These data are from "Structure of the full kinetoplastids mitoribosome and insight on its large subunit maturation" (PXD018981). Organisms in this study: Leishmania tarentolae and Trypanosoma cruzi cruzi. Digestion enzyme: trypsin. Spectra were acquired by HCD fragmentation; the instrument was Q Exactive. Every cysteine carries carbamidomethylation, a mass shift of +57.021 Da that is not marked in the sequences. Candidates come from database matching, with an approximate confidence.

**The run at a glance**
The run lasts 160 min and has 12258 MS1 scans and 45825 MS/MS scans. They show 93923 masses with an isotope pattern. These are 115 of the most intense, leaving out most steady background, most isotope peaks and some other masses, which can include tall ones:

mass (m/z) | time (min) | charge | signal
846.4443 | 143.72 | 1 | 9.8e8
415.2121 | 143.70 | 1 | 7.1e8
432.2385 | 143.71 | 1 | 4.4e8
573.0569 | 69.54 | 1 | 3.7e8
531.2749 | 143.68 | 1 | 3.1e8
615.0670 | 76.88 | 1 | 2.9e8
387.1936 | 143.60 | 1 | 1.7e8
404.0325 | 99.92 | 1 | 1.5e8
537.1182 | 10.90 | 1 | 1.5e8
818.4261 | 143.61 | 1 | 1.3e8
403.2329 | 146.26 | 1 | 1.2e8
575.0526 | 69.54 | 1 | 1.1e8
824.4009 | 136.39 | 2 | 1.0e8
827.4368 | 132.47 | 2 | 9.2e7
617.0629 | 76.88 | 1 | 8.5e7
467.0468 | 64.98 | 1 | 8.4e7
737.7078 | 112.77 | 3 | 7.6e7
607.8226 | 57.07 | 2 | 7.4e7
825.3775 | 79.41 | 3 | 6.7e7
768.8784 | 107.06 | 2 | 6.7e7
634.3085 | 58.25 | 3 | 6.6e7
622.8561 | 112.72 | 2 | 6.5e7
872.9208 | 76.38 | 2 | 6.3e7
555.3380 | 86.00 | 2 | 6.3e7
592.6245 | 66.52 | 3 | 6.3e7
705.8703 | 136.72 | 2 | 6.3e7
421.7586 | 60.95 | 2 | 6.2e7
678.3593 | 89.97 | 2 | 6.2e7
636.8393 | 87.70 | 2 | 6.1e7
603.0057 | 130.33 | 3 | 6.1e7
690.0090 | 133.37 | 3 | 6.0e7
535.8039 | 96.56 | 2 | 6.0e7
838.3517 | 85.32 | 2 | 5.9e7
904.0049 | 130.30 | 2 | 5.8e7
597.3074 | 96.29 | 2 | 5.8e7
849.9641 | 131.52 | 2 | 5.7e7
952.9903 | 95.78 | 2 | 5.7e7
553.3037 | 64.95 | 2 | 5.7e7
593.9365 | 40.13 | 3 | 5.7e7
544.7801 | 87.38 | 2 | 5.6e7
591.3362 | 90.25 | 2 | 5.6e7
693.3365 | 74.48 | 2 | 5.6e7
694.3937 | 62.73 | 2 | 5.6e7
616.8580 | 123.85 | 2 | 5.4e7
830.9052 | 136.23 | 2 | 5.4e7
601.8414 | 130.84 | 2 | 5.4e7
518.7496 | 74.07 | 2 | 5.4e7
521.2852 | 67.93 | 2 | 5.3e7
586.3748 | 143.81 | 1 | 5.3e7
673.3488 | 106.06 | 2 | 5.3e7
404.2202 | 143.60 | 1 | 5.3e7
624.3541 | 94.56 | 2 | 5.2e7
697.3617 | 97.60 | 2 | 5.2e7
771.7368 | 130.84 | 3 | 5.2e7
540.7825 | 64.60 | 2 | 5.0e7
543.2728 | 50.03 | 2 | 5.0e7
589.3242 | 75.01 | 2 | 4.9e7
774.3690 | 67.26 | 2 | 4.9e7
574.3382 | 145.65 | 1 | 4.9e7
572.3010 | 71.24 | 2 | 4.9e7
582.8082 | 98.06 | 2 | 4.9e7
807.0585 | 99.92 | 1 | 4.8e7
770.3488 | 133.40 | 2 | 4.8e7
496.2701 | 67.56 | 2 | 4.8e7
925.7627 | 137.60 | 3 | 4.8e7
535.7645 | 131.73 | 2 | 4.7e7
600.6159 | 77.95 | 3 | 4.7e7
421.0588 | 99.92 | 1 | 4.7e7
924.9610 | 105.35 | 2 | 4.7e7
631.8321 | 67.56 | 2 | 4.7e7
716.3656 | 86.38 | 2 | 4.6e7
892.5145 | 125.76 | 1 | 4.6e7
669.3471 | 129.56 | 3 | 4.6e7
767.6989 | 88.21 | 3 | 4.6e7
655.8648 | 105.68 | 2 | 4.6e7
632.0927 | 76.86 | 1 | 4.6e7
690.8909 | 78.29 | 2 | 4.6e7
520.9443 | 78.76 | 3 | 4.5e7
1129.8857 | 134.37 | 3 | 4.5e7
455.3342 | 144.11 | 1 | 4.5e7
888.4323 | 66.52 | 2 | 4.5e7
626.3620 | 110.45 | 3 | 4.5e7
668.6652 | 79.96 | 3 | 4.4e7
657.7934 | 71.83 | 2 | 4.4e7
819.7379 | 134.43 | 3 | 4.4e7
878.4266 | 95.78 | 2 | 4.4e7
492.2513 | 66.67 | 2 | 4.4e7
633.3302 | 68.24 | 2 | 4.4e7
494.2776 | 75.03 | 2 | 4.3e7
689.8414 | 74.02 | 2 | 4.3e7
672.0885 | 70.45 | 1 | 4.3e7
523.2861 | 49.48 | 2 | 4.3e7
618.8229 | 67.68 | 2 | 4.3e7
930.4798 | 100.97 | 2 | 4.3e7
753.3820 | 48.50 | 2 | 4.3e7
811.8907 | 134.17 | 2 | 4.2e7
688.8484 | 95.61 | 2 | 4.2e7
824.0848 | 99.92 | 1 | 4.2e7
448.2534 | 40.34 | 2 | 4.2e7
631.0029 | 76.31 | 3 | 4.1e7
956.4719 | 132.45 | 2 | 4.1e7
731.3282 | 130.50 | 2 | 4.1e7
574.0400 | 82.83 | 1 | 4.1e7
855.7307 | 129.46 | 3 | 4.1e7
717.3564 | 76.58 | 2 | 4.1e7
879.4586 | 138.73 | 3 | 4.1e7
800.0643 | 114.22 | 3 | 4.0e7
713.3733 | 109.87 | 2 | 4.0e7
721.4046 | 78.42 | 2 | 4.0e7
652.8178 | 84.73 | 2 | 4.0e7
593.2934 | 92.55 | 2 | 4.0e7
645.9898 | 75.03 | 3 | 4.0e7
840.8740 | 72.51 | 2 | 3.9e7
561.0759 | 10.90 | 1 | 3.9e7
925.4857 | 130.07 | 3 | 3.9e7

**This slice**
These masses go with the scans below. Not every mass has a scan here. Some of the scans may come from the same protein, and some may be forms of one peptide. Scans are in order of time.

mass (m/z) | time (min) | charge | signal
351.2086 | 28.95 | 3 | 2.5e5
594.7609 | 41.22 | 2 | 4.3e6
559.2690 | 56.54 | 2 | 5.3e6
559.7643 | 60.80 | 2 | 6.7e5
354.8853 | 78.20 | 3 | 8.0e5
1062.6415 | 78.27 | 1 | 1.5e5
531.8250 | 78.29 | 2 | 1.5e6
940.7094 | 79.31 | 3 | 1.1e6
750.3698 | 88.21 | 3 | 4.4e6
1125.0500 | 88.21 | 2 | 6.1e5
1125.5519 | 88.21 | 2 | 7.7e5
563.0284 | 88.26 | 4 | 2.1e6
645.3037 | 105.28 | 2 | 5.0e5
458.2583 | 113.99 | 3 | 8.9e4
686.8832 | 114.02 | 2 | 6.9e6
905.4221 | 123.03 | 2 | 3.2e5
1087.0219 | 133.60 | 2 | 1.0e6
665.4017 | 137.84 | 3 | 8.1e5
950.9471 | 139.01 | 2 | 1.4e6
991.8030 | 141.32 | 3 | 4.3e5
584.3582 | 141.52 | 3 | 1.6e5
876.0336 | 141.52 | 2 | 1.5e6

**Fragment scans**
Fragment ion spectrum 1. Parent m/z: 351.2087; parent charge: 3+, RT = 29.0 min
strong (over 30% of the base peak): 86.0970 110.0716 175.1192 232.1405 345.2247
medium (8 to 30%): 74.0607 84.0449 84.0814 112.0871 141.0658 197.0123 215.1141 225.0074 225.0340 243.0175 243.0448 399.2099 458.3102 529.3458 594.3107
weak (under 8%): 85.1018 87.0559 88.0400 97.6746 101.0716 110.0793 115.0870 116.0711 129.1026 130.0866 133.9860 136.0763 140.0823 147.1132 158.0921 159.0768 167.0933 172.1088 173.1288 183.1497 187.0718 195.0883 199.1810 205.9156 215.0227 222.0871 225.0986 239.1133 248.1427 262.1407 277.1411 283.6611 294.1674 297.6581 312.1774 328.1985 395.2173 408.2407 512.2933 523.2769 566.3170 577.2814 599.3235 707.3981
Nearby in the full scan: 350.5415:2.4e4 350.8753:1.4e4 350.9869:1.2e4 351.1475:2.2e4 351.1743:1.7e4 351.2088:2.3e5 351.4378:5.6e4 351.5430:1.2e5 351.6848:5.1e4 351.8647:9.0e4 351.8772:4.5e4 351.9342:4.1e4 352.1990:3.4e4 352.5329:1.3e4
Fragment ions: 175.12 = y1, 232.14 = y2, 345.22 = y3, 458.31 = y4, 529.35 = y5, 294.17 = b2, 395.22 = b3, 523.28 = b4, 262.14 = b4^2, 594.31 = b5, 297.66 = b5^2, 707.40 = b6, 158.09 = y1-NH3, 215.11 = y2-NH3, 328.20 = y3-NH3, 277.14 = b2-NH3, 577.28 = b5-NH3, 566.32 = a5, 74.06 = imm(T), 84.04 = imm(Q-NH3), 86.10 = imm(L/I), 101.07 = imm(Q), 110.07 = imm(H), 112.09 = imm(R-NH3)
Sequences that fit:
1. HRTQALIGR (secure, 99%)
From: SAM-dependent MTase RsmB/NOP-type domain-containing protein (LtaPh_1712800, A0A640KE08)

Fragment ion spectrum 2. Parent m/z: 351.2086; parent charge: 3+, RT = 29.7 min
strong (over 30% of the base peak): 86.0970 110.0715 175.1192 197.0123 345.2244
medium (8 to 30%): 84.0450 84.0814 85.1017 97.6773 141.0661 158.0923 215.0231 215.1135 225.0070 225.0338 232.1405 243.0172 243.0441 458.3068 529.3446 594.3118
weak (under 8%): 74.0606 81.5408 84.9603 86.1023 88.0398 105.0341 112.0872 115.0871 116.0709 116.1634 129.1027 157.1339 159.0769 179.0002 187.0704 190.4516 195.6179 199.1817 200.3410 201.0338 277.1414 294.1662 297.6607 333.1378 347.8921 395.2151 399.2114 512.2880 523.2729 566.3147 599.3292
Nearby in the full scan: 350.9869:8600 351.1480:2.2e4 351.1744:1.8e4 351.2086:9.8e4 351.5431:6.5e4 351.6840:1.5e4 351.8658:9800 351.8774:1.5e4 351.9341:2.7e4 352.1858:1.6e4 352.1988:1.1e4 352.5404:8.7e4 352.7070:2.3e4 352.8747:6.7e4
The same precursor as scan 1. The peaks in common include that scan's b4, b5, b5^2, y1, y2, y3, y4 and y5.
Fragment ions: 175.12 = y1, 232.14 = y2, 345.22 = y3, 458.31 = y4, 529.34 = y5, 294.17 = b2, 395.22 = b3, 523.27 = b4, 594.31 = b5, 297.66 = b5^2, 158.09 = y1-NH3, 215.11 = y2-NH3, 277.14 = b2-NH3, 566.31 = a5, 74.06 = imm(T), 84.05 = imm(Q-NH3), 86.10 = imm(L/I), 110.07 = imm(H), 112.09 = imm(R-NH3)
Sequences that fit:
1. HRTQALIGR (secure, 99%)
From: SAM-dependent MTase RsmB/NOP-type domain-containing protein (LtaPh_1712800, A0A640KE08)

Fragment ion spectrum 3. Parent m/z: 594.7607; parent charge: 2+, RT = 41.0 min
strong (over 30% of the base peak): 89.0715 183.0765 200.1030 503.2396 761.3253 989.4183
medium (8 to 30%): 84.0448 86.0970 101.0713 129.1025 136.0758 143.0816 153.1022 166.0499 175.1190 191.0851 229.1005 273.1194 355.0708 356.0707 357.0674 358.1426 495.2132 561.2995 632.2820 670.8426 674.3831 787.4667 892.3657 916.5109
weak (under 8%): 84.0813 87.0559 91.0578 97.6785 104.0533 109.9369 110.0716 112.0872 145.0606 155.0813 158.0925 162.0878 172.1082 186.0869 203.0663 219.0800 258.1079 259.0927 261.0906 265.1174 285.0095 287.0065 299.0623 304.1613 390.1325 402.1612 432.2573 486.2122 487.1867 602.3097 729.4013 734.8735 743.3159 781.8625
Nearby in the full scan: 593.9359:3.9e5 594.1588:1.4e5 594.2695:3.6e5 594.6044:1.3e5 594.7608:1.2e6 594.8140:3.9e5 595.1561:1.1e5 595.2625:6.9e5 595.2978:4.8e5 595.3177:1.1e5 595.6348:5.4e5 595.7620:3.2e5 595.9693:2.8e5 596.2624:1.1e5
Fragment ions: 175.12 = y1, 503.24 = y4, 632.28 = y5, 761.33 = y6, 892.37 = y7, 989.42 = y8, 495.21 = y8^2, 200.10 = b2, 158.09 = y1-NH3, 486.21 = y4-NH3, 743.32 = y6-H2O, 183.08 = b2-NH3, 172.11 = a2, 229.10 = internal-PM, 259.09 = internal-EE, 261.09 = internal-ME, 358.14 = internal-PME, 390.13 = internal-MEE, 487.19 = internal-PMEE, 84.04 = imm(E-H2O), 101.07 = imm(Q), 104.05 = imm(M), 112.09 = imm(R-NH3)
Sequences that fit:
1. AQPMEEPCAR (secure, 99%)
From: SAM-dependent MTase RsmB/NOP-type domain-containing protein (LtaPh_1712800, A0A640KE08)

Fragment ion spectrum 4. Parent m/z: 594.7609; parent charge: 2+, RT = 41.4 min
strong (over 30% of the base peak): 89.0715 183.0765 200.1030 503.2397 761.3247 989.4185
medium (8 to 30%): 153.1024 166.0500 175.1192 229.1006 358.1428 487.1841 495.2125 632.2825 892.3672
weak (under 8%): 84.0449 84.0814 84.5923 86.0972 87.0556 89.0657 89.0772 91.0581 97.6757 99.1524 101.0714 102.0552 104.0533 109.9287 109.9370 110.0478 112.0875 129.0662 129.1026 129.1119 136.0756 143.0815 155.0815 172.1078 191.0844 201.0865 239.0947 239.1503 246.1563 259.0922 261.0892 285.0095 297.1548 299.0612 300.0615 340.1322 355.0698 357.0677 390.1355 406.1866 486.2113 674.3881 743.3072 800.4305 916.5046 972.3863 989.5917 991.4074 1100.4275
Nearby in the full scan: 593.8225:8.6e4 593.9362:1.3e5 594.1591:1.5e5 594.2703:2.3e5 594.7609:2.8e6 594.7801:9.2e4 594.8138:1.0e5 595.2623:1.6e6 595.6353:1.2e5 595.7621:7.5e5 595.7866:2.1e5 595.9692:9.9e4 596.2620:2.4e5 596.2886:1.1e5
The same precursor as scan 3 and at about the same time. Recurring here: scan 3's b2, y1, y4, y5, y6, y7, y8 and y8^2.
Fragment ions: 175.12 = y1, 246.16 = y2, 406.19 = y3, 503.24 = y4, 632.28 = y5, 761.32 = y6, 892.37 = y7, 989.42 = y8, 495.21 = y8^2, 200.10 = b2, 297.15 = b3, 486.21 = y4-NH3, 743.31 = y6-H2O, 972.39 = y8-NH3, 183.08 = b2-NH3, 172.11 = a2, 229.10 = internal-PM, 259.09 = internal-EE, 261.09 = internal-ME, 340.13 = internal-PME-H2O, 358.14 = internal-PME, 390.14 = internal-MEE, 487.18 = internal-PMEE, 84.04 = imm(E-H2O), 101.07 = imm(Q), 102.06 = imm(E), 104.05 = imm(M), 112.09 = imm(R-NH3), 129.11 = imm(R)
Sequences that fit:
1. AQPMEEPCAR (secure, 99%)
From: SAM-dependent MTase RsmB/NOP-type domain-containing protein (LtaPh_1712800, A0A640KE08)

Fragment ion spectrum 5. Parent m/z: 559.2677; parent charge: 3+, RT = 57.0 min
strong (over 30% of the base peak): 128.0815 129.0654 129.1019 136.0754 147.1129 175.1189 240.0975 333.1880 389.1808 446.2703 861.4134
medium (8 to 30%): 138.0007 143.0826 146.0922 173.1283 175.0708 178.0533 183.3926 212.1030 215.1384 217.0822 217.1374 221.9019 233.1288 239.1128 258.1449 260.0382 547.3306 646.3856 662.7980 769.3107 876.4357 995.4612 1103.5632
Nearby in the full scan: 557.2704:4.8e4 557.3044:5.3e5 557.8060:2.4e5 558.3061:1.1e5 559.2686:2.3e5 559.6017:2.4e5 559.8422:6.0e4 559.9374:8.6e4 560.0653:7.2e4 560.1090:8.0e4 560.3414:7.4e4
Fragment ions: 175.12 = y1, 333.19 = y3, 446.27 = y4, 646.39 = y6, 217.08 = b2, 769.31 = b8
Sequences that fit:
1. TDADHSAASSSSLLASR (probable, 90%)
From: Unspecified product (LtaPh_3322300, A0A640KWM9)

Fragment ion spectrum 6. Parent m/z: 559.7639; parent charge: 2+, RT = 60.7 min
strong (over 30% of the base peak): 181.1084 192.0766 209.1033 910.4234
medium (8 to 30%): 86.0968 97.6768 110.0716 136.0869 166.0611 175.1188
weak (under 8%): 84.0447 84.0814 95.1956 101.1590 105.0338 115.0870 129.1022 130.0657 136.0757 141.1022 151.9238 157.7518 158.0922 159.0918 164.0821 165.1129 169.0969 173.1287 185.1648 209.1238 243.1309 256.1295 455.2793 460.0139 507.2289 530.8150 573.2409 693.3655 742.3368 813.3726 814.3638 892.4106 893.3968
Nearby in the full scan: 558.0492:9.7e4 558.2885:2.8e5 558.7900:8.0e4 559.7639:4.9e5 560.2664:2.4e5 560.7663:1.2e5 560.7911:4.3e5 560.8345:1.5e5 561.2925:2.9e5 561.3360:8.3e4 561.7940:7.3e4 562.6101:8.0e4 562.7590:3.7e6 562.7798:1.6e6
Fragment ions: 175.12 = y1, 742.34 = y5, 813.37 = y6, 910.42 = y7, 209.10 = b2, 158.09 = y1-NH3, 892.41 = y7-H2O, 893.40 = y7-NH3, 181.11 = a2, 141.10 = internal-PA-CO, 169.10 = internal-PA, 256.13 = internal-PAS, 110.07 = imm(H), 136.08 = imm(Y), 159.09 = imm(W)
Sequences that fit:
1. AHPASMWYR (secure, 99%)
From: SAM-dependent MTase RsmB/NOP-type domain-containing protein (LtaPh_1712800, A0A640KE08)

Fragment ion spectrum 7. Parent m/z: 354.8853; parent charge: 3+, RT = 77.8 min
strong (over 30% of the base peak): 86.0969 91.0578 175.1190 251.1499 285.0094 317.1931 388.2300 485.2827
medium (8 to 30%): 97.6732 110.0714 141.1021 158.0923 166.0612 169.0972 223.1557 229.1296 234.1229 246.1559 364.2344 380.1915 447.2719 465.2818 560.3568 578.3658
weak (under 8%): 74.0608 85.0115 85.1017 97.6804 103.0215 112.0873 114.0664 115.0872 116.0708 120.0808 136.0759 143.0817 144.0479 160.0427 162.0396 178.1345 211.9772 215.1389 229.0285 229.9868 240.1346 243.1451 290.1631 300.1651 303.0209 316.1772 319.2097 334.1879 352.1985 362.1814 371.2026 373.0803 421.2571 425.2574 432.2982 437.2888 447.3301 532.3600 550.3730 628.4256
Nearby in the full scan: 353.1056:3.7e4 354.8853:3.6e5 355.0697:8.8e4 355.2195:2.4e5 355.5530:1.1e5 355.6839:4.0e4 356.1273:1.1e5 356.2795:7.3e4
Fragment ions: 175.12 = y1, 246.16 = y2, 317.19 = y3, 388.23 = y4, 485.28 = y5, 243.15 = y5^2, 251.15 = b2, 364.23 = b3, 465.28 = b4, 578.37 = b5, 158.09 = y1-NH3, 229.13 = y2-NH3, 300.17 = y3-NH3, 371.20 = y4-NH3, 447.27 = b4-H2O, 560.36 = b5-H2O, 223.16 = a2, 437.29 = a4, 550.37 = a5, 115.09 = internal-AA-CO, 141.10 = internal-PA-CO, 143.08 = internal-AA, 169.10 = internal-PA, 215.14 = internal-LT, 240.13 = internal-PAA, 334.19 = internal-HLT-H2O, 352.20 = internal-HLT, 74.06 = imm(T), 86.10 = imm(L/I), 110.07 = imm(H), 112.09 = imm(R-NH3)
Sequences that fit:
1. LHLTLPAAAR (secure, 99%)
From: SAM-dependent MTase RsmB/NOP-type domain-containing protein (LtaPh_1712800, A0A640KE08)

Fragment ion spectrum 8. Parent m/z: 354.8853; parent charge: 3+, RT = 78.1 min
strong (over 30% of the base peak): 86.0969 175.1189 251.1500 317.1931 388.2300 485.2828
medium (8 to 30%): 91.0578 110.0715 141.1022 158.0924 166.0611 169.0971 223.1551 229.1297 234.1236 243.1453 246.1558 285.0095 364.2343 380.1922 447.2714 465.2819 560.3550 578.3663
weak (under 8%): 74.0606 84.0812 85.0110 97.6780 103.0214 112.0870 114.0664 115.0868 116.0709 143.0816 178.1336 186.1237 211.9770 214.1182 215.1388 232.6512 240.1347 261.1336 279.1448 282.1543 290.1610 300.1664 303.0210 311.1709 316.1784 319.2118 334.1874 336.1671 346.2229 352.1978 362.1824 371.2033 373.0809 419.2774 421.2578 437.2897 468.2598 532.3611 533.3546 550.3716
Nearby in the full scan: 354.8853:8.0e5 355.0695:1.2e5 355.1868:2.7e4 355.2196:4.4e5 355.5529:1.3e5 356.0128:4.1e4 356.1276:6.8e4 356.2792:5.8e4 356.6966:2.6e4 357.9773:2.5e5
Same precursor as scan 7 and at about the same time. The peaks in common include scan 7's b4, b5, y1, y2, y3, y4, y5 and y5^2.
Fragment ions: 175.12 = y1, 246.16 = y2, 317.19 = y3, 388.23 = y4, 485.28 = y5, 243.15 = y5^2, 251.15 = b2, 364.23 = b3, 465.28 = b4, 578.37 = b5, 158.09 = y1-NH3, 229.13 = y2-NH3, 300.17 = y3-NH3, 371.20 = y4-NH3, 468.26 = y5-NH3, 346.22 = b3-H2O, 447.27 = b4-H2O, 560.36 = b5-H2O, 223.16 = a2, 437.29 = a4, 550.37 = a5, 115.09 = internal-AA-CO, 141.10 = internal-PA-CO, 143.08 = internal-AA, 169.10 = internal-PA, 214.12 = internal-AAA, 215.14 = internal-LT, 240.13 = internal-PAA, 311.17 = internal-PAAA, 334.19 = internal-HLT-H2O, 352.20 = internal-HLT, 74.06 = imm(T), 86.10 = imm(L/I), 110.07 = imm(H), 112.09 = imm(R-NH3)
Sequences that fit:
1. LHLTLPAAAR (secure, 99%)
From: SAM-dependent MTase RsmB/NOP-type domain-containing protein (LtaPh_1712800, A0A640KE08)

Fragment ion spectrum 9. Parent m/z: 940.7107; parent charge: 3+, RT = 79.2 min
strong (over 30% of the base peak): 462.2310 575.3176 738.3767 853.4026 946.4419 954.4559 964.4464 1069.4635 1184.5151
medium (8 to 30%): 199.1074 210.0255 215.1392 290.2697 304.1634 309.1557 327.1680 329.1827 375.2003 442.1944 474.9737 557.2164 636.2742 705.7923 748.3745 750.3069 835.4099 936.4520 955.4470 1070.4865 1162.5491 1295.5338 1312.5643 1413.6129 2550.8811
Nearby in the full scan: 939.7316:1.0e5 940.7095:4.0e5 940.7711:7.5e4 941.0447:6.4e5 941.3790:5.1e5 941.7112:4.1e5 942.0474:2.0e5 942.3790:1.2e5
Fragment ions: no ion series assigned
Sequences that fit: unknown

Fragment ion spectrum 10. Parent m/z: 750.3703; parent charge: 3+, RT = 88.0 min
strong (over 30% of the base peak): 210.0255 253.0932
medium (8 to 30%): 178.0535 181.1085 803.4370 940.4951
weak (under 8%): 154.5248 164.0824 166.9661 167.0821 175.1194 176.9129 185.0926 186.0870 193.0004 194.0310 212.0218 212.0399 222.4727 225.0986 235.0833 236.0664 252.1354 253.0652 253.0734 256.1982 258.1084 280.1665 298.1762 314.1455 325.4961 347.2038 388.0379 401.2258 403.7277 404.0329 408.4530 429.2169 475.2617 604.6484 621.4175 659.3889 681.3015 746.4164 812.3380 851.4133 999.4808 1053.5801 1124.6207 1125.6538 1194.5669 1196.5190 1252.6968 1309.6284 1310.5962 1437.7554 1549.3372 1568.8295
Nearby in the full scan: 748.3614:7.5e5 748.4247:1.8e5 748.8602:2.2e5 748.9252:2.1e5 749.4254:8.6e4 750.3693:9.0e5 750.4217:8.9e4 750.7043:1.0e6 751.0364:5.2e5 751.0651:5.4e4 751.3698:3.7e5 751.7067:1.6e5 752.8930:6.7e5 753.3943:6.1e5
Fragment ions: 175.12 = y1, 347.20 = y3, 475.26 = y4, 659.39 = y6, 746.42 = y7, 803.44 = y8, 940.50 = y9, 1053.58 = y10, 1124.62 = y11, 1437.76 = y14, 253.09 = b2, 681.30 = b6, 812.34 = b7, 1196.52 = b11, 235.08 = b2-H2O, 225.10 = a2, 167.08 = internal-PS-H2O, 185.09 = internal-PS, 186.09 = internal-GQ, 280.17 = internal-PSL-H2O, 298.18 = internal-PSL, 314.15 = internal-GQQ, 429.22 = internal-PSLM
Sequences that fit:
1. HDPSLMMGQQALHGSALQATR (secure, 99%)
From: SAM-dependent MTase RsmB/NOP-type domain-containing protein (LtaPh_1712800, A0A640KE08)

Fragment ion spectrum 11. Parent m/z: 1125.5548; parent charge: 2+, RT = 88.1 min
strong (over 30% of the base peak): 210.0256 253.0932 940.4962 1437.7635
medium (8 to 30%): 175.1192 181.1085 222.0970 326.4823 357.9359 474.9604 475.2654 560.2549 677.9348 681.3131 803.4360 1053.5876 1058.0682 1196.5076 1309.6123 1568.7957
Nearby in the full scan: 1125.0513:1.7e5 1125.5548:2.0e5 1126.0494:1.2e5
Fragment ions: 175.12 = y1, 475.27 = y4, 803.44 = y8, 940.50 = y9, 1053.59 = y10, 1437.76 = y14, 1568.80 = y15, 253.09 = b2, 681.31 = b6, 1196.51 = b11, 1309.61 = b12, 560.25 = internal-PSLMM
Sequences that fit:
1. HDPSLMMGQQALHGSALQATR as its M+1 isotope (probable, 90%)
From: SAM-dependent MTase RsmB/NOP-type domain-containing protein (LtaPh_1712800, A0A640KE08)

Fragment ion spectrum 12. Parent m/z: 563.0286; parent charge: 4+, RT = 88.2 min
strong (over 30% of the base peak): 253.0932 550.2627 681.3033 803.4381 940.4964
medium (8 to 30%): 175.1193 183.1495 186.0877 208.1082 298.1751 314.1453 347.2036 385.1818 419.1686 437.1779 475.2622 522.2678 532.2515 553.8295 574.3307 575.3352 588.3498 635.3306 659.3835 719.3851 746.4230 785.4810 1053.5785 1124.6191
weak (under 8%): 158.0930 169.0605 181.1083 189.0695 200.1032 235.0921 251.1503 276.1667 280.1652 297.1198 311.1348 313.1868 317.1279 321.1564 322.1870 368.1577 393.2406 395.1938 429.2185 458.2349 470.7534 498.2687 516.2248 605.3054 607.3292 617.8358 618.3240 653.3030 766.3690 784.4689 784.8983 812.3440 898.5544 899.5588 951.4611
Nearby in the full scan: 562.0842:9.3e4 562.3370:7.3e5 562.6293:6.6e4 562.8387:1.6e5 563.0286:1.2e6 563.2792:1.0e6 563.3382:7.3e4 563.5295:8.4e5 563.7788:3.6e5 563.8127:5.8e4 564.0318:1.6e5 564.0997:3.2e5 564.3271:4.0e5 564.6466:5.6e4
Same neutral mass as scan 10, in a different charge state and at about the same time. Recurring here: that scan's y3, y4, y6, y7, y8, y9, y10 and y11.
Fragment ions: 175.12 = y1, 276.17 = y2, 347.20 = y3, 475.26 = y4, 588.35 = y5, 659.38 = y6, 746.42 = y7, 803.44 = y8, 940.50 = y9, 470.75 = y9^2, 1053.58 = y10, 1124.62 = y11, 719.39 = y14^2, 784.90 = y15^2, 253.09 = b2, 437.18 = b4, 550.26 = b5, 681.30 = b6, 812.34 = b7, 158.09 = y1-NH3, 458.23 = y4-NH3, 617.84 = y12-H2O^2, 618.32 = y12-NH3^2, 419.17 = b4-H2O, 532.25 = b5-H2O, 522.27 = a5, 186.09 = internal-GQ, 189.07 = internal-MG, 200.10 = internal-QA, 251.15 = internal-LH, 280.17 = internal-PSL-H2O, 298.18 = internal-PSL, 313.19 = internal-QAL, 314.15 = internal-GQQ, 317.13 = internal-MGQ, 322.19 = internal-ALH, 385.18 = internal-GQQA, 429.22 = internal-PSLM
Sequences that fit:
1. HDPSLMMGQQALHGSALQATR (secure, 99%)
From: SAM-dependent MTase RsmB/NOP-type domain-containing protein (LtaPh_1712800, A0A640KE08)

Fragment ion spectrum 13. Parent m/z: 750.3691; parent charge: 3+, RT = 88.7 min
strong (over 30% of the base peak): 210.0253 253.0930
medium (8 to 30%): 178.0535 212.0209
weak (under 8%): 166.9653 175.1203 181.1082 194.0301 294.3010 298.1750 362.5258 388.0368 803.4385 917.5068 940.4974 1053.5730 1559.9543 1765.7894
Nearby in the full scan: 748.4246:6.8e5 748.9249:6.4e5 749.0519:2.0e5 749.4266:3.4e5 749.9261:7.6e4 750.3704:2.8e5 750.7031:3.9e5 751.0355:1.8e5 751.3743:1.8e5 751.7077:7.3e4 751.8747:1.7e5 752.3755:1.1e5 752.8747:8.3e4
Same neutral mass as scan 12, in a different charge state. Recurring here: scan 12's b2, y1, y8, y9 and y10.
Fragment ions: 175.12 = y1, 803.44 = y8, 940.50 = y9, 1053.57 = y10, 253.09 = b2, 298.18 = internal-PSL
Sequences that fit:
1. HDPSLMMGQQALHGSALQATR (probable, 90%)
From: SAM-dependent MTase RsmB/NOP-type domain-containing protein (LtaPh_1712800, A0A640KE08)

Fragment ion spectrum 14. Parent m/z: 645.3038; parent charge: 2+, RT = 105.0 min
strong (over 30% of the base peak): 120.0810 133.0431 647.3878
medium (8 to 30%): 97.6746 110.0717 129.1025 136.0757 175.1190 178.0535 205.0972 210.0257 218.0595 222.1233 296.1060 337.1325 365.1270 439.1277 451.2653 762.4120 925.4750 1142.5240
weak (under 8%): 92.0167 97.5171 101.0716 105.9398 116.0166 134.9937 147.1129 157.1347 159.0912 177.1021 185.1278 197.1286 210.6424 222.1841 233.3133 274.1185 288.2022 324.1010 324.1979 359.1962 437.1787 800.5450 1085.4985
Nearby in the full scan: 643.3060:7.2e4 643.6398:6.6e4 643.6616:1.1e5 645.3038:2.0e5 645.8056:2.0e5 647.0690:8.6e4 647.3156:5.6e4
Fragment ions: 175.12 = y1, 288.20 = y2, 451.27 = y3, 647.39 = y5, 324.20 = y5^2, 762.41 = y6, 925.48 = y7, 1085.50 = y8, 1142.52 = y9, 205.10 = b2, 365.13 = b3, 177.10 = a2, 337.13 = a3, 197.13 = internal-PV, 218.06 = internal-GC, 296.11 = internal-CY-CO, 324.10 = internal-CY, 439.13 = internal-CYD, 120.08 = imm(F), 133.04 = imm(C(cam)), 136.08 = imm(Y)
Sequences that fit:
1. FGCYDPVYLR (secure, 99%)
From: Unspecified product (LtaPh_3322300, A0A640KWM9)

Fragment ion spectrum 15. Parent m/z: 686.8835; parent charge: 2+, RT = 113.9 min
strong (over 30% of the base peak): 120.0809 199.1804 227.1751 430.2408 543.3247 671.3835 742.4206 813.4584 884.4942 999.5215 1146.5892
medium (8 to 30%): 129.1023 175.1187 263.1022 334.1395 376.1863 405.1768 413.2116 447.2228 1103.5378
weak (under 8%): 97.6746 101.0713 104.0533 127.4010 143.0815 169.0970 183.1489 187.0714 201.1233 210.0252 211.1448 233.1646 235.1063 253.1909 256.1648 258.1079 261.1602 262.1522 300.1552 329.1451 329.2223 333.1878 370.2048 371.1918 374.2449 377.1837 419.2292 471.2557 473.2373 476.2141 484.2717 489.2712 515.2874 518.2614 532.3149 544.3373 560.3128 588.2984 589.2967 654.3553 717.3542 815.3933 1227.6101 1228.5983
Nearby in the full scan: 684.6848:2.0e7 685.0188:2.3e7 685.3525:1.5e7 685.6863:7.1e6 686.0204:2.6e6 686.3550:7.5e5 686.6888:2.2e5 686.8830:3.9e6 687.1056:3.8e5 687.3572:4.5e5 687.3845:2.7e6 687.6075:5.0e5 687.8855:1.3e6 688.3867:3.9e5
Fragment ions: 175.12 = y1, 262.15 = y2, 333.19 = y3, 430.24 = y4, 543.32 = y5, 671.38 = y6, 742.42 = y7, 813.46 = y8, 884.49 = y9, 999.52 = y10, 1146.59 = y11, 227.18 = b2, 374.24 = b3, 489.27 = b4, 560.31 = b5, 413.21 = y4-NH3, 654.36 = y6-NH3, 471.26 = b4-H2O, 199.18 = a2, 532.31 = a5, 143.08 = internal-AA, 169.10 = internal-PA, 183.15 = internal-LP-CO, 187.07 = internal-DA, 211.14 = internal-LP, 233.16 = internal-LF-CO, 235.11 = internal-FD-CO, 258.11 = internal-DAA, 261.16 = internal-LF, 263.10 = internal-FD, 329.15 = internal-DAAA, 334.14 = internal-FDA, 376.19 = internal-LFD, 405.18 = internal-FDAA, 447.22 = internal-LFDA, 101.07 = imm(Q), 120.08 = imm(F)
Sequences that fit:
1. LLFDAAAQLPASR (secure, 99%)
From: SAM-dependent MTase RsmB/NOP-type domain-containing protein (LtaPh_1712800, A0A640KE08)

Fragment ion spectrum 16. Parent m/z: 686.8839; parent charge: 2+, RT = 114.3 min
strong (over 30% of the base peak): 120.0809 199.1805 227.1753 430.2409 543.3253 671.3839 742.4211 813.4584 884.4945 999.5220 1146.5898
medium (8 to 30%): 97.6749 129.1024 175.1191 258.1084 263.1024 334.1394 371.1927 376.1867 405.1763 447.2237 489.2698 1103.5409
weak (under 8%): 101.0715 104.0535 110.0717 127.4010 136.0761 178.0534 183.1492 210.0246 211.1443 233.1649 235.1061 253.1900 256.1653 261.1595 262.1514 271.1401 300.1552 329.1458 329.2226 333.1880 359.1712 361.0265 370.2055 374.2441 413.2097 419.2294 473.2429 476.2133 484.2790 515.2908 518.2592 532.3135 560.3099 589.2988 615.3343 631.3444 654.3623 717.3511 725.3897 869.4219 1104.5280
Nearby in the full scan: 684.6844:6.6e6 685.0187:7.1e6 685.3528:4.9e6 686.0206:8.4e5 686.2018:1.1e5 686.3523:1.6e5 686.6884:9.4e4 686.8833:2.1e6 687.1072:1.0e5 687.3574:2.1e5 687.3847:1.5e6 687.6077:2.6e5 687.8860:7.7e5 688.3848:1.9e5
Same precursor as scan 15 and at about the same time. The peaks in common include scan 15's y4, y5, y6, y7, y8, y9, y10 and y11.
Fragment ions: 175.12 = y1, 262.15 = y2, 333.19 = y3, 430.24 = y4, 543.33 = y5, 671.38 = y6, 742.42 = y7, 813.46 = y8, 884.49 = y9, 999.52 = y10, 1146.59 = y11, 227.18 = b2, 374.24 = b3, 489.27 = b4, 560.31 = b5, 631.34 = b6, 413.21 = y4-NH3, 654.36 = y6-NH3, 725.39 = y7-NH3, 199.18 = a2, 532.31 = a5, 183.15 = internal-LP-CO, 211.14 = internal-LP, 233.16 = internal-LF-CO, 235.11 = internal-FD-CO, 258.11 = internal-DAA, 261.16 = internal-LF, 263.10 = internal-FD, 271.14 = internal-AAQ, 329.15 = internal-DAAA, 334.14 = internal-FDA, 376.19 = internal-LFD, 405.18 = internal-FDAA, 447.22 = internal-LFDA, 101.07 = imm(Q), 120.08 = imm(F)
Sequences that fit:
1. LLFDAAAQLPASR (secure, 99%)
From: SAM-dependent MTase RsmB/NOP-type domain-containing protein (LtaPh_1712800, A0A640KE08)

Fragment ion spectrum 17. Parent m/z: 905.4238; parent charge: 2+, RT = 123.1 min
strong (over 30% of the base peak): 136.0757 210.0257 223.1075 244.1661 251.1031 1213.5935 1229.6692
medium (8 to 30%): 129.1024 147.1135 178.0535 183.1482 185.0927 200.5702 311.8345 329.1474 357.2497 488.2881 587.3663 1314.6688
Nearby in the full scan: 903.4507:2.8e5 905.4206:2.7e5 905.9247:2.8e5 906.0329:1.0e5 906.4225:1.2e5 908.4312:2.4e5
Fragment ions: 147.11 = y1, 244.17 = y2, 357.25 = y3, 488.29 = y4, 587.37 = y5, 1213.59 = y11, 251.10 = b2, 129.10 = y1-H2O, 223.11 = a2, 136.08 = imm(Y)
Sequences that fit:
1. SYSGTTGSDGFYVMLPK (probable, 90%)
From: Uncharacterized protein (LtaPh_2522100, A0A640KHW7)

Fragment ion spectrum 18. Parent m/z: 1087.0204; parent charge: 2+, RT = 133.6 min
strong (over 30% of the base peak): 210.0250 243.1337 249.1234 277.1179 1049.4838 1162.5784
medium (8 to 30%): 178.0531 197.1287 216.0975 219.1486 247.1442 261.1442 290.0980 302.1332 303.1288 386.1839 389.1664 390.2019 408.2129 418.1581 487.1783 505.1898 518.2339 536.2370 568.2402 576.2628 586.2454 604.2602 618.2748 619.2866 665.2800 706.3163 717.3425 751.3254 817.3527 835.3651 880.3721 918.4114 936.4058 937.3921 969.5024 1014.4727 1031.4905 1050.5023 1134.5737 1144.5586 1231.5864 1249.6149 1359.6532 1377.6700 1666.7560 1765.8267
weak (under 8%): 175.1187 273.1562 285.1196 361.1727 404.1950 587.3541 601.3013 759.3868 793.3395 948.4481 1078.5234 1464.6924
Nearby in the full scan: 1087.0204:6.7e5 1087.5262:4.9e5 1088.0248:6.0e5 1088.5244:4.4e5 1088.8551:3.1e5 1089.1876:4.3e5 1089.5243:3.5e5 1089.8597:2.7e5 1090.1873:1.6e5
Fragment ions: 261.14 = y2, 408.21 = y3, 273.16 = b3, 404.20 = b4, 518.23 = b5, 619.29 = b6, 706.32 = b7, 835.37 = b8, 936.41 = b9, 1049.48 = b10, 1162.58 = b11, 1249.61 = b12, 1377.67 = b13, 1464.69 = b14, 1666.76 = b16, 1765.83 = b17, 243.13 = y2-H2O, 390.20 = y3-H2O, 386.18 = b4-H2O, 817.35 = b8-H2O, 918.41 = b9-H2O, 1031.49 = b10-H2O, 1144.56 = b11-H2O, 1231.59 = b12-H2O, 1359.65 = b13-H2O, 948.45 = b18-NH3^2, 1134.57 = a11, 216.10 = internal-NT, 219.15 = internal-VF-CO, 247.14 = internal-VF, 249.12 = internal-FE-CO, 277.12 = internal-FE, 285.12 = internal-NTS-H2O, 290.10 = internal-SSD, 302.13 = internal-SDV, 303.13 = internal-NTS, 389.17 = internal-SSDV, 418.16 = internal-QSSD
Sequences that fit:
1. GSKMNTSETLLSQSSDVFEL (secure, 99%)
From: SAM-dependent MTase RsmB/NOP-type domain-containing protein (LtaPh_1712800, A0A640KE08)

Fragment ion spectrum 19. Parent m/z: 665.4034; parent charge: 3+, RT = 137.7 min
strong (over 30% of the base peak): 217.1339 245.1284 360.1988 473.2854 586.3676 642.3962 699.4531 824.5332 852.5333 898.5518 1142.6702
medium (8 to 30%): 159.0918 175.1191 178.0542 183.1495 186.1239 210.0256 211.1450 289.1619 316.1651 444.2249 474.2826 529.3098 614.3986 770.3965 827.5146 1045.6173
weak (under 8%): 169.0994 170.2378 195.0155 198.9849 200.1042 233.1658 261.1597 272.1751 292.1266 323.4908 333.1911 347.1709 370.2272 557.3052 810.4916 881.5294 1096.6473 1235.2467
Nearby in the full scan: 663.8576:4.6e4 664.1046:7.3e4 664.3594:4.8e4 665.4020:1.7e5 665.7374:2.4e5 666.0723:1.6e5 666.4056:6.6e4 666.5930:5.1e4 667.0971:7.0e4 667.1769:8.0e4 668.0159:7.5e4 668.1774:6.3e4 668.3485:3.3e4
Fragment ions: 175.12 = y1, 289.16 = y2, 360.20 = y3, 473.29 = y4, 586.37 = y5, 699.45 = y6, 827.51 = y7, 898.55 = y8, 1045.62 = y9, 1142.67 = y10, 529.31 = b5, 642.40 = b6, 370.23 = b7^2, 852.53 = b8, 1096.65 = b10, 810.49 = y7-NH3, 881.53 = y8-NH3, 614.40 = a6, 824.53 = a8, 183.15 = internal-LP-CO, 200.10 = internal-AQ, 211.15 = internal-LP, 217.13 = internal-PF-CO, 245.13 = internal-PF, 316.17 = internal-PFA, 347.17 = internal-FAQ, 444.22 = internal-PFAQ, 557.31 = internal-PFAQL
Sequences that fit:
1. SRVVSLPLPFAQLLLANR (secure, 99%)
From: SAM-dependent MTase RsmB/NOP-type domain-containing protein (LtaPh_1712800, A0A640KE08)

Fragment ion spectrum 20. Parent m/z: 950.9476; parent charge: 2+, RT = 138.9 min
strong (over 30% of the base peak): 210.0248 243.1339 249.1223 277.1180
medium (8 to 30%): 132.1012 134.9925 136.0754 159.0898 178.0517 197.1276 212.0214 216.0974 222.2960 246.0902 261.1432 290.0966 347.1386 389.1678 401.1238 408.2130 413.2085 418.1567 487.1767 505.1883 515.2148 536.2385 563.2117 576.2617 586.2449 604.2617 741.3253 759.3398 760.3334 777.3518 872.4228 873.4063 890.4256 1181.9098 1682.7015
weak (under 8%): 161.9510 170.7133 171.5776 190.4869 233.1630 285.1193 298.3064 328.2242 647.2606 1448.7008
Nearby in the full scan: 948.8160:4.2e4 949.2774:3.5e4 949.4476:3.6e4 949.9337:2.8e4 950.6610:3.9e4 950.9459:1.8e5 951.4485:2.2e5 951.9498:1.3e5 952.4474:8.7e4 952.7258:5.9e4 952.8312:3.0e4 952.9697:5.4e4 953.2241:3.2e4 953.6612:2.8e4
Relative to scan 18, this peptide measures about 272.15 Da lighter. The peaks in common include that scan's y2 and y3. Shifted by that mass: scan 18's b5 to 246.09 (b2 here), b6 to 347.14 (b3 here), b8 to 563.21 (b5 here), b10 to 777.35 (b7 here), b11 to 890.43 (b8 here).
Fragment ions: 132.10 = y1, 261.14 = y2, 408.21 = y3, 246.09 = b2, 347.14 = b3, 563.21 = b5, 777.35 = b7, 890.43 = b8, 243.13 = y2-H2O, 759.34 = b7-H2O, 872.42 = b8-H2O, 873.41 = b8-NH3, 290.10 = internal-SSD, 328.22 = internal-TLL, 389.17 = internal-SSDV, 418.16 = internal-QSSD
Sequences that fit:
1. MNTSETLLSQSSDVFEL (secure, 99%)
From: SAM-dependent MTase RsmB/NOP-type domain-containing protein (LtaPh_1712800, A0A640KE08)

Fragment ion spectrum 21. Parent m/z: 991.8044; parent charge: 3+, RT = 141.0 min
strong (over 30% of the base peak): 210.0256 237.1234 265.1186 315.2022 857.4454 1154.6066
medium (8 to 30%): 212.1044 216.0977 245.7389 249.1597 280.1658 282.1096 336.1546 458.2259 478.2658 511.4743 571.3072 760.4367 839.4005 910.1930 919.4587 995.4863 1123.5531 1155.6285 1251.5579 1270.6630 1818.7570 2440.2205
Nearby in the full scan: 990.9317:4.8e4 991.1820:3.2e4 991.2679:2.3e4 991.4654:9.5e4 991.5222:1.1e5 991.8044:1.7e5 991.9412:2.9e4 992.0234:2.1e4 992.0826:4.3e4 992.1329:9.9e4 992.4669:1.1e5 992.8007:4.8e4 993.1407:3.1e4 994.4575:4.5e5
Fragment ions: no ion series assigned
Sequences that fit: no peptide assigned

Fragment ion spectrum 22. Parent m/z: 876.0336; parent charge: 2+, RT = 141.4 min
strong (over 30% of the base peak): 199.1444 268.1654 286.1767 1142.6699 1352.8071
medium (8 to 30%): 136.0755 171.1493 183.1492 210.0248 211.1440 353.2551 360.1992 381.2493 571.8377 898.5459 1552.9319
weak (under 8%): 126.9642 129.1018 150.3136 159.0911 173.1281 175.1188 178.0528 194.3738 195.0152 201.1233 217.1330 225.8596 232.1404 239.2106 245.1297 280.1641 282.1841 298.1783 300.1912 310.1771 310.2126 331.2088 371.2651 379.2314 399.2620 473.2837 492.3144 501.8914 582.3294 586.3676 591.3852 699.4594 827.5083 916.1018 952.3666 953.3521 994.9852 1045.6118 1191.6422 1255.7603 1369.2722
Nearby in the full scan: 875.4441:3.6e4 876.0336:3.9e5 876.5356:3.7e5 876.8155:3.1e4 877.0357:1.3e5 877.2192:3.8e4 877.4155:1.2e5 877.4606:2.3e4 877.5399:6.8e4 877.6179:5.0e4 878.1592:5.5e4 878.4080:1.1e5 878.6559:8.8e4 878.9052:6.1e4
Compared with scan 19, the neutral mass is about 243.14 Da lighter. Recurring here: scan 19's y3, y4, y5, y6, y7, y8, y9 and y10. Moved by the same mass: scan 19's b5 to 286.18 (b3 here), b6 to 399.26 (b4 here).
Fragment ions: 175.12 = y1, 360.20 = y3, 473.28 = y4, 586.37 = y5, 699.46 = y6, 827.51 = y7, 898.55 = y8, 1045.61 = y9, 1142.67 = y10, 571.84 = y10^2, 1255.76 = y11, 1352.81 = y12, 1552.93 = y14, 199.14 = b2, 286.18 = b3, 399.26 = b4, 268.17 = b3-H2O, 381.25 = b4-H2O, 591.39 = b6-H2O, 171.15 = a2, 371.27 = a4, 173.13 = internal-SL-CO, 183.15 = internal-LP-CO, 201.12 = internal-SL, 211.14 = internal-LP, 217.13 = internal-PF-CO, 245.13 = internal-PF, 280.16 = internal-SLP-H2O, 282.18 = internal-VSL-H2O, 298.18 = internal-SLP, 300.19 = internal-VSL
Sequences that fit:
1. VVSLPLPFAQLLLANR (secure, 99%)
From: SAM-dependent MTase RsmB/NOP-type domain-containing protein (LtaPh_1712800, A0A640KE08)

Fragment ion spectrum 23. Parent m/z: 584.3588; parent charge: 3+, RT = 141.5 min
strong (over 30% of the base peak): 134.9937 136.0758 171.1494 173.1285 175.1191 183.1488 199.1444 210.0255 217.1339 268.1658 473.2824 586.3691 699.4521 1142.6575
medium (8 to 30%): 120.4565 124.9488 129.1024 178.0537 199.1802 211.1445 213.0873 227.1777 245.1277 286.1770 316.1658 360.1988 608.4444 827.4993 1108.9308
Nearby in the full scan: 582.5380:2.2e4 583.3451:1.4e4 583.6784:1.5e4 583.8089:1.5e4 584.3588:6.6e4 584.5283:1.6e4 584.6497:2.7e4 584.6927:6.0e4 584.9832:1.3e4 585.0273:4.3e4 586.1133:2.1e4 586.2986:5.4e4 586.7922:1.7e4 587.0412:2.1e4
The same neutral mass as scan 22, at another charge and at about the same time. Shared peaks include that scan's b3, y1, y3, y4, y5, y6, y7 and y10.
Fragment ions: 175.12 = y1, 360.20 = y3, 473.28 = y4, 586.37 = y5, 699.45 = y6, 827.50 = y7, 1142.66 = y10, 199.14 = b2, 286.18 = b3, 268.17 = b3-H2O, 171.15 = a2, 183.15 = internal-LP-CO, 199.18 = internal-LL-CO, 211.14 = internal-LP, 217.13 = internal-PF-CO, 227.18 = internal-LL, 245.13 = internal-PF, 316.17 = internal-PFA
Sequences that fit:
1. VVSLPLPFAQLLLANR (secure, 99%)
From: SAM-dependent MTase RsmB/NOP-type domain-containing protein (LtaPh_1712800, A0A640KE08)

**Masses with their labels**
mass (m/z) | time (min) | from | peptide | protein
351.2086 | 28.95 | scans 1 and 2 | HRTQALIGR | SAM-dependent MTase RsmB/NOP-type domain-containing protein (A0A640KE08)
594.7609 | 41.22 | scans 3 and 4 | AQPMEEPCAR | SAM-dependent MTase RsmB/NOP-type domain-containing protein (A0A640KE08)
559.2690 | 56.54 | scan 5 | TDADHSAASSSSLLASR | Unspecified product (A0A640KWM9)
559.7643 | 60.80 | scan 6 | AHPASMWYR | SAM-dependent MTase RsmB/NOP-type domain-containing protein (A0A640KE08)
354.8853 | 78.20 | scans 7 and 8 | LHLTLPAAAR | SAM-dependent MTase RsmB/NOP-type domain-containing protein (A0A640KE08)
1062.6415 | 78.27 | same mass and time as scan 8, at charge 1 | LHLTLPAAAR | SAM-dependent MTase RsmB/NOP-type domain-containing protein (A0A640KE08)
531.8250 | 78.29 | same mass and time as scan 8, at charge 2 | LHLTLPAAAR | SAM-dependent MTase RsmB/NOP-type domain-containing protein (A0A640KE08)
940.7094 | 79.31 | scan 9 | no label | -
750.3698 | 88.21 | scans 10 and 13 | HDPSLMMGQQALHGSALQATR | SAM-dependent MTase RsmB/NOP-type domain-containing protein (A0A640KE08)
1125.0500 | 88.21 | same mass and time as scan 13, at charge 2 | HDPSLMMGQQALHGSALQATR | SAM-dependent MTase RsmB/NOP-type domain-containing protein (A0A640KE08)
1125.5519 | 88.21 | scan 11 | HDPSLMMGQQALHGSALQATR as its M+1 isotope | SAM-dependent MTase RsmB/NOP-type domain-containing protein (A0A640KE08)
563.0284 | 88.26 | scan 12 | HDPSLMMGQQALHGSALQATR | SAM-dependent MTase RsmB/NOP-type domain-containing protein (A0A640KE08)
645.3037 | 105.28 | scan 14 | FGCYDPVYLR | Unspecified product (A0A640KWM9)
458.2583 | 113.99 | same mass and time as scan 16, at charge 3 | LLFDAAAQLPASR | SAM-dependent MTase RsmB/NOP-type domain-containing protein (A0A640KE08)
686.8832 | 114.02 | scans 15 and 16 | LLFDAAAQLPASR | SAM-dependent MTase RsmB/NOP-type domain-containing protein (A0A640KE08)
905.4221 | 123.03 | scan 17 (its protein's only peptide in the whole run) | SYSGTTGSDGFYVMLPK | Uncharacterized protein (A0A640KHW7) (rests on one peptide)
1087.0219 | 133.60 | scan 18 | GSKMNTSETLLSQSSDVFEL | SAM-dependent MTase RsmB/NOP-type domain-containing protein (A0A640KE08)
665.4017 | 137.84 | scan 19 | SRVVSLPLPFAQLLLANR | SAM-dependent MTase RsmB/NOP-type domain-containing protein (A0A640KE08)
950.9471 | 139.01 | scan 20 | MNTSETLLSQSSDVFEL | SAM-dependent MTase RsmB/NOP-type domain-containing protein (A0A640KE08)
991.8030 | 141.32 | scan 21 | no label | -
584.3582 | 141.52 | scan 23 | VVSLPLPFAQLLLANR | SAM-dependent MTase RsmB/NOP-type domain-containing protein (A0A640KE08)
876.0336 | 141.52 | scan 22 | VVSLPLPFAQLLLANR | SAM-dependent MTase RsmB/NOP-type domain-containing protein (A0A640KE08)

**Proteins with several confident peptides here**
- Scans 1, 2, 3, 4, 6, 7, 8, 10, 11, 12, 13, 15, 16, 18, 19, 20, 22 and 23: 10 peptides of SAM-dependent MTase RsmB/NOP-type domain-containing protein (LtaPh_1712800, A0A640KE08). These scans cover residues 923-940, 988-996, 1067-1085, 1106-1126 and 1130-1172 of its 1172 residues.
- Scans 5 and 14: 2 peptides of Unspecified product (LtaPh_3322300, A0A640KWM9). These scans cover residues 56-65 and 96-112 of its 175 residues.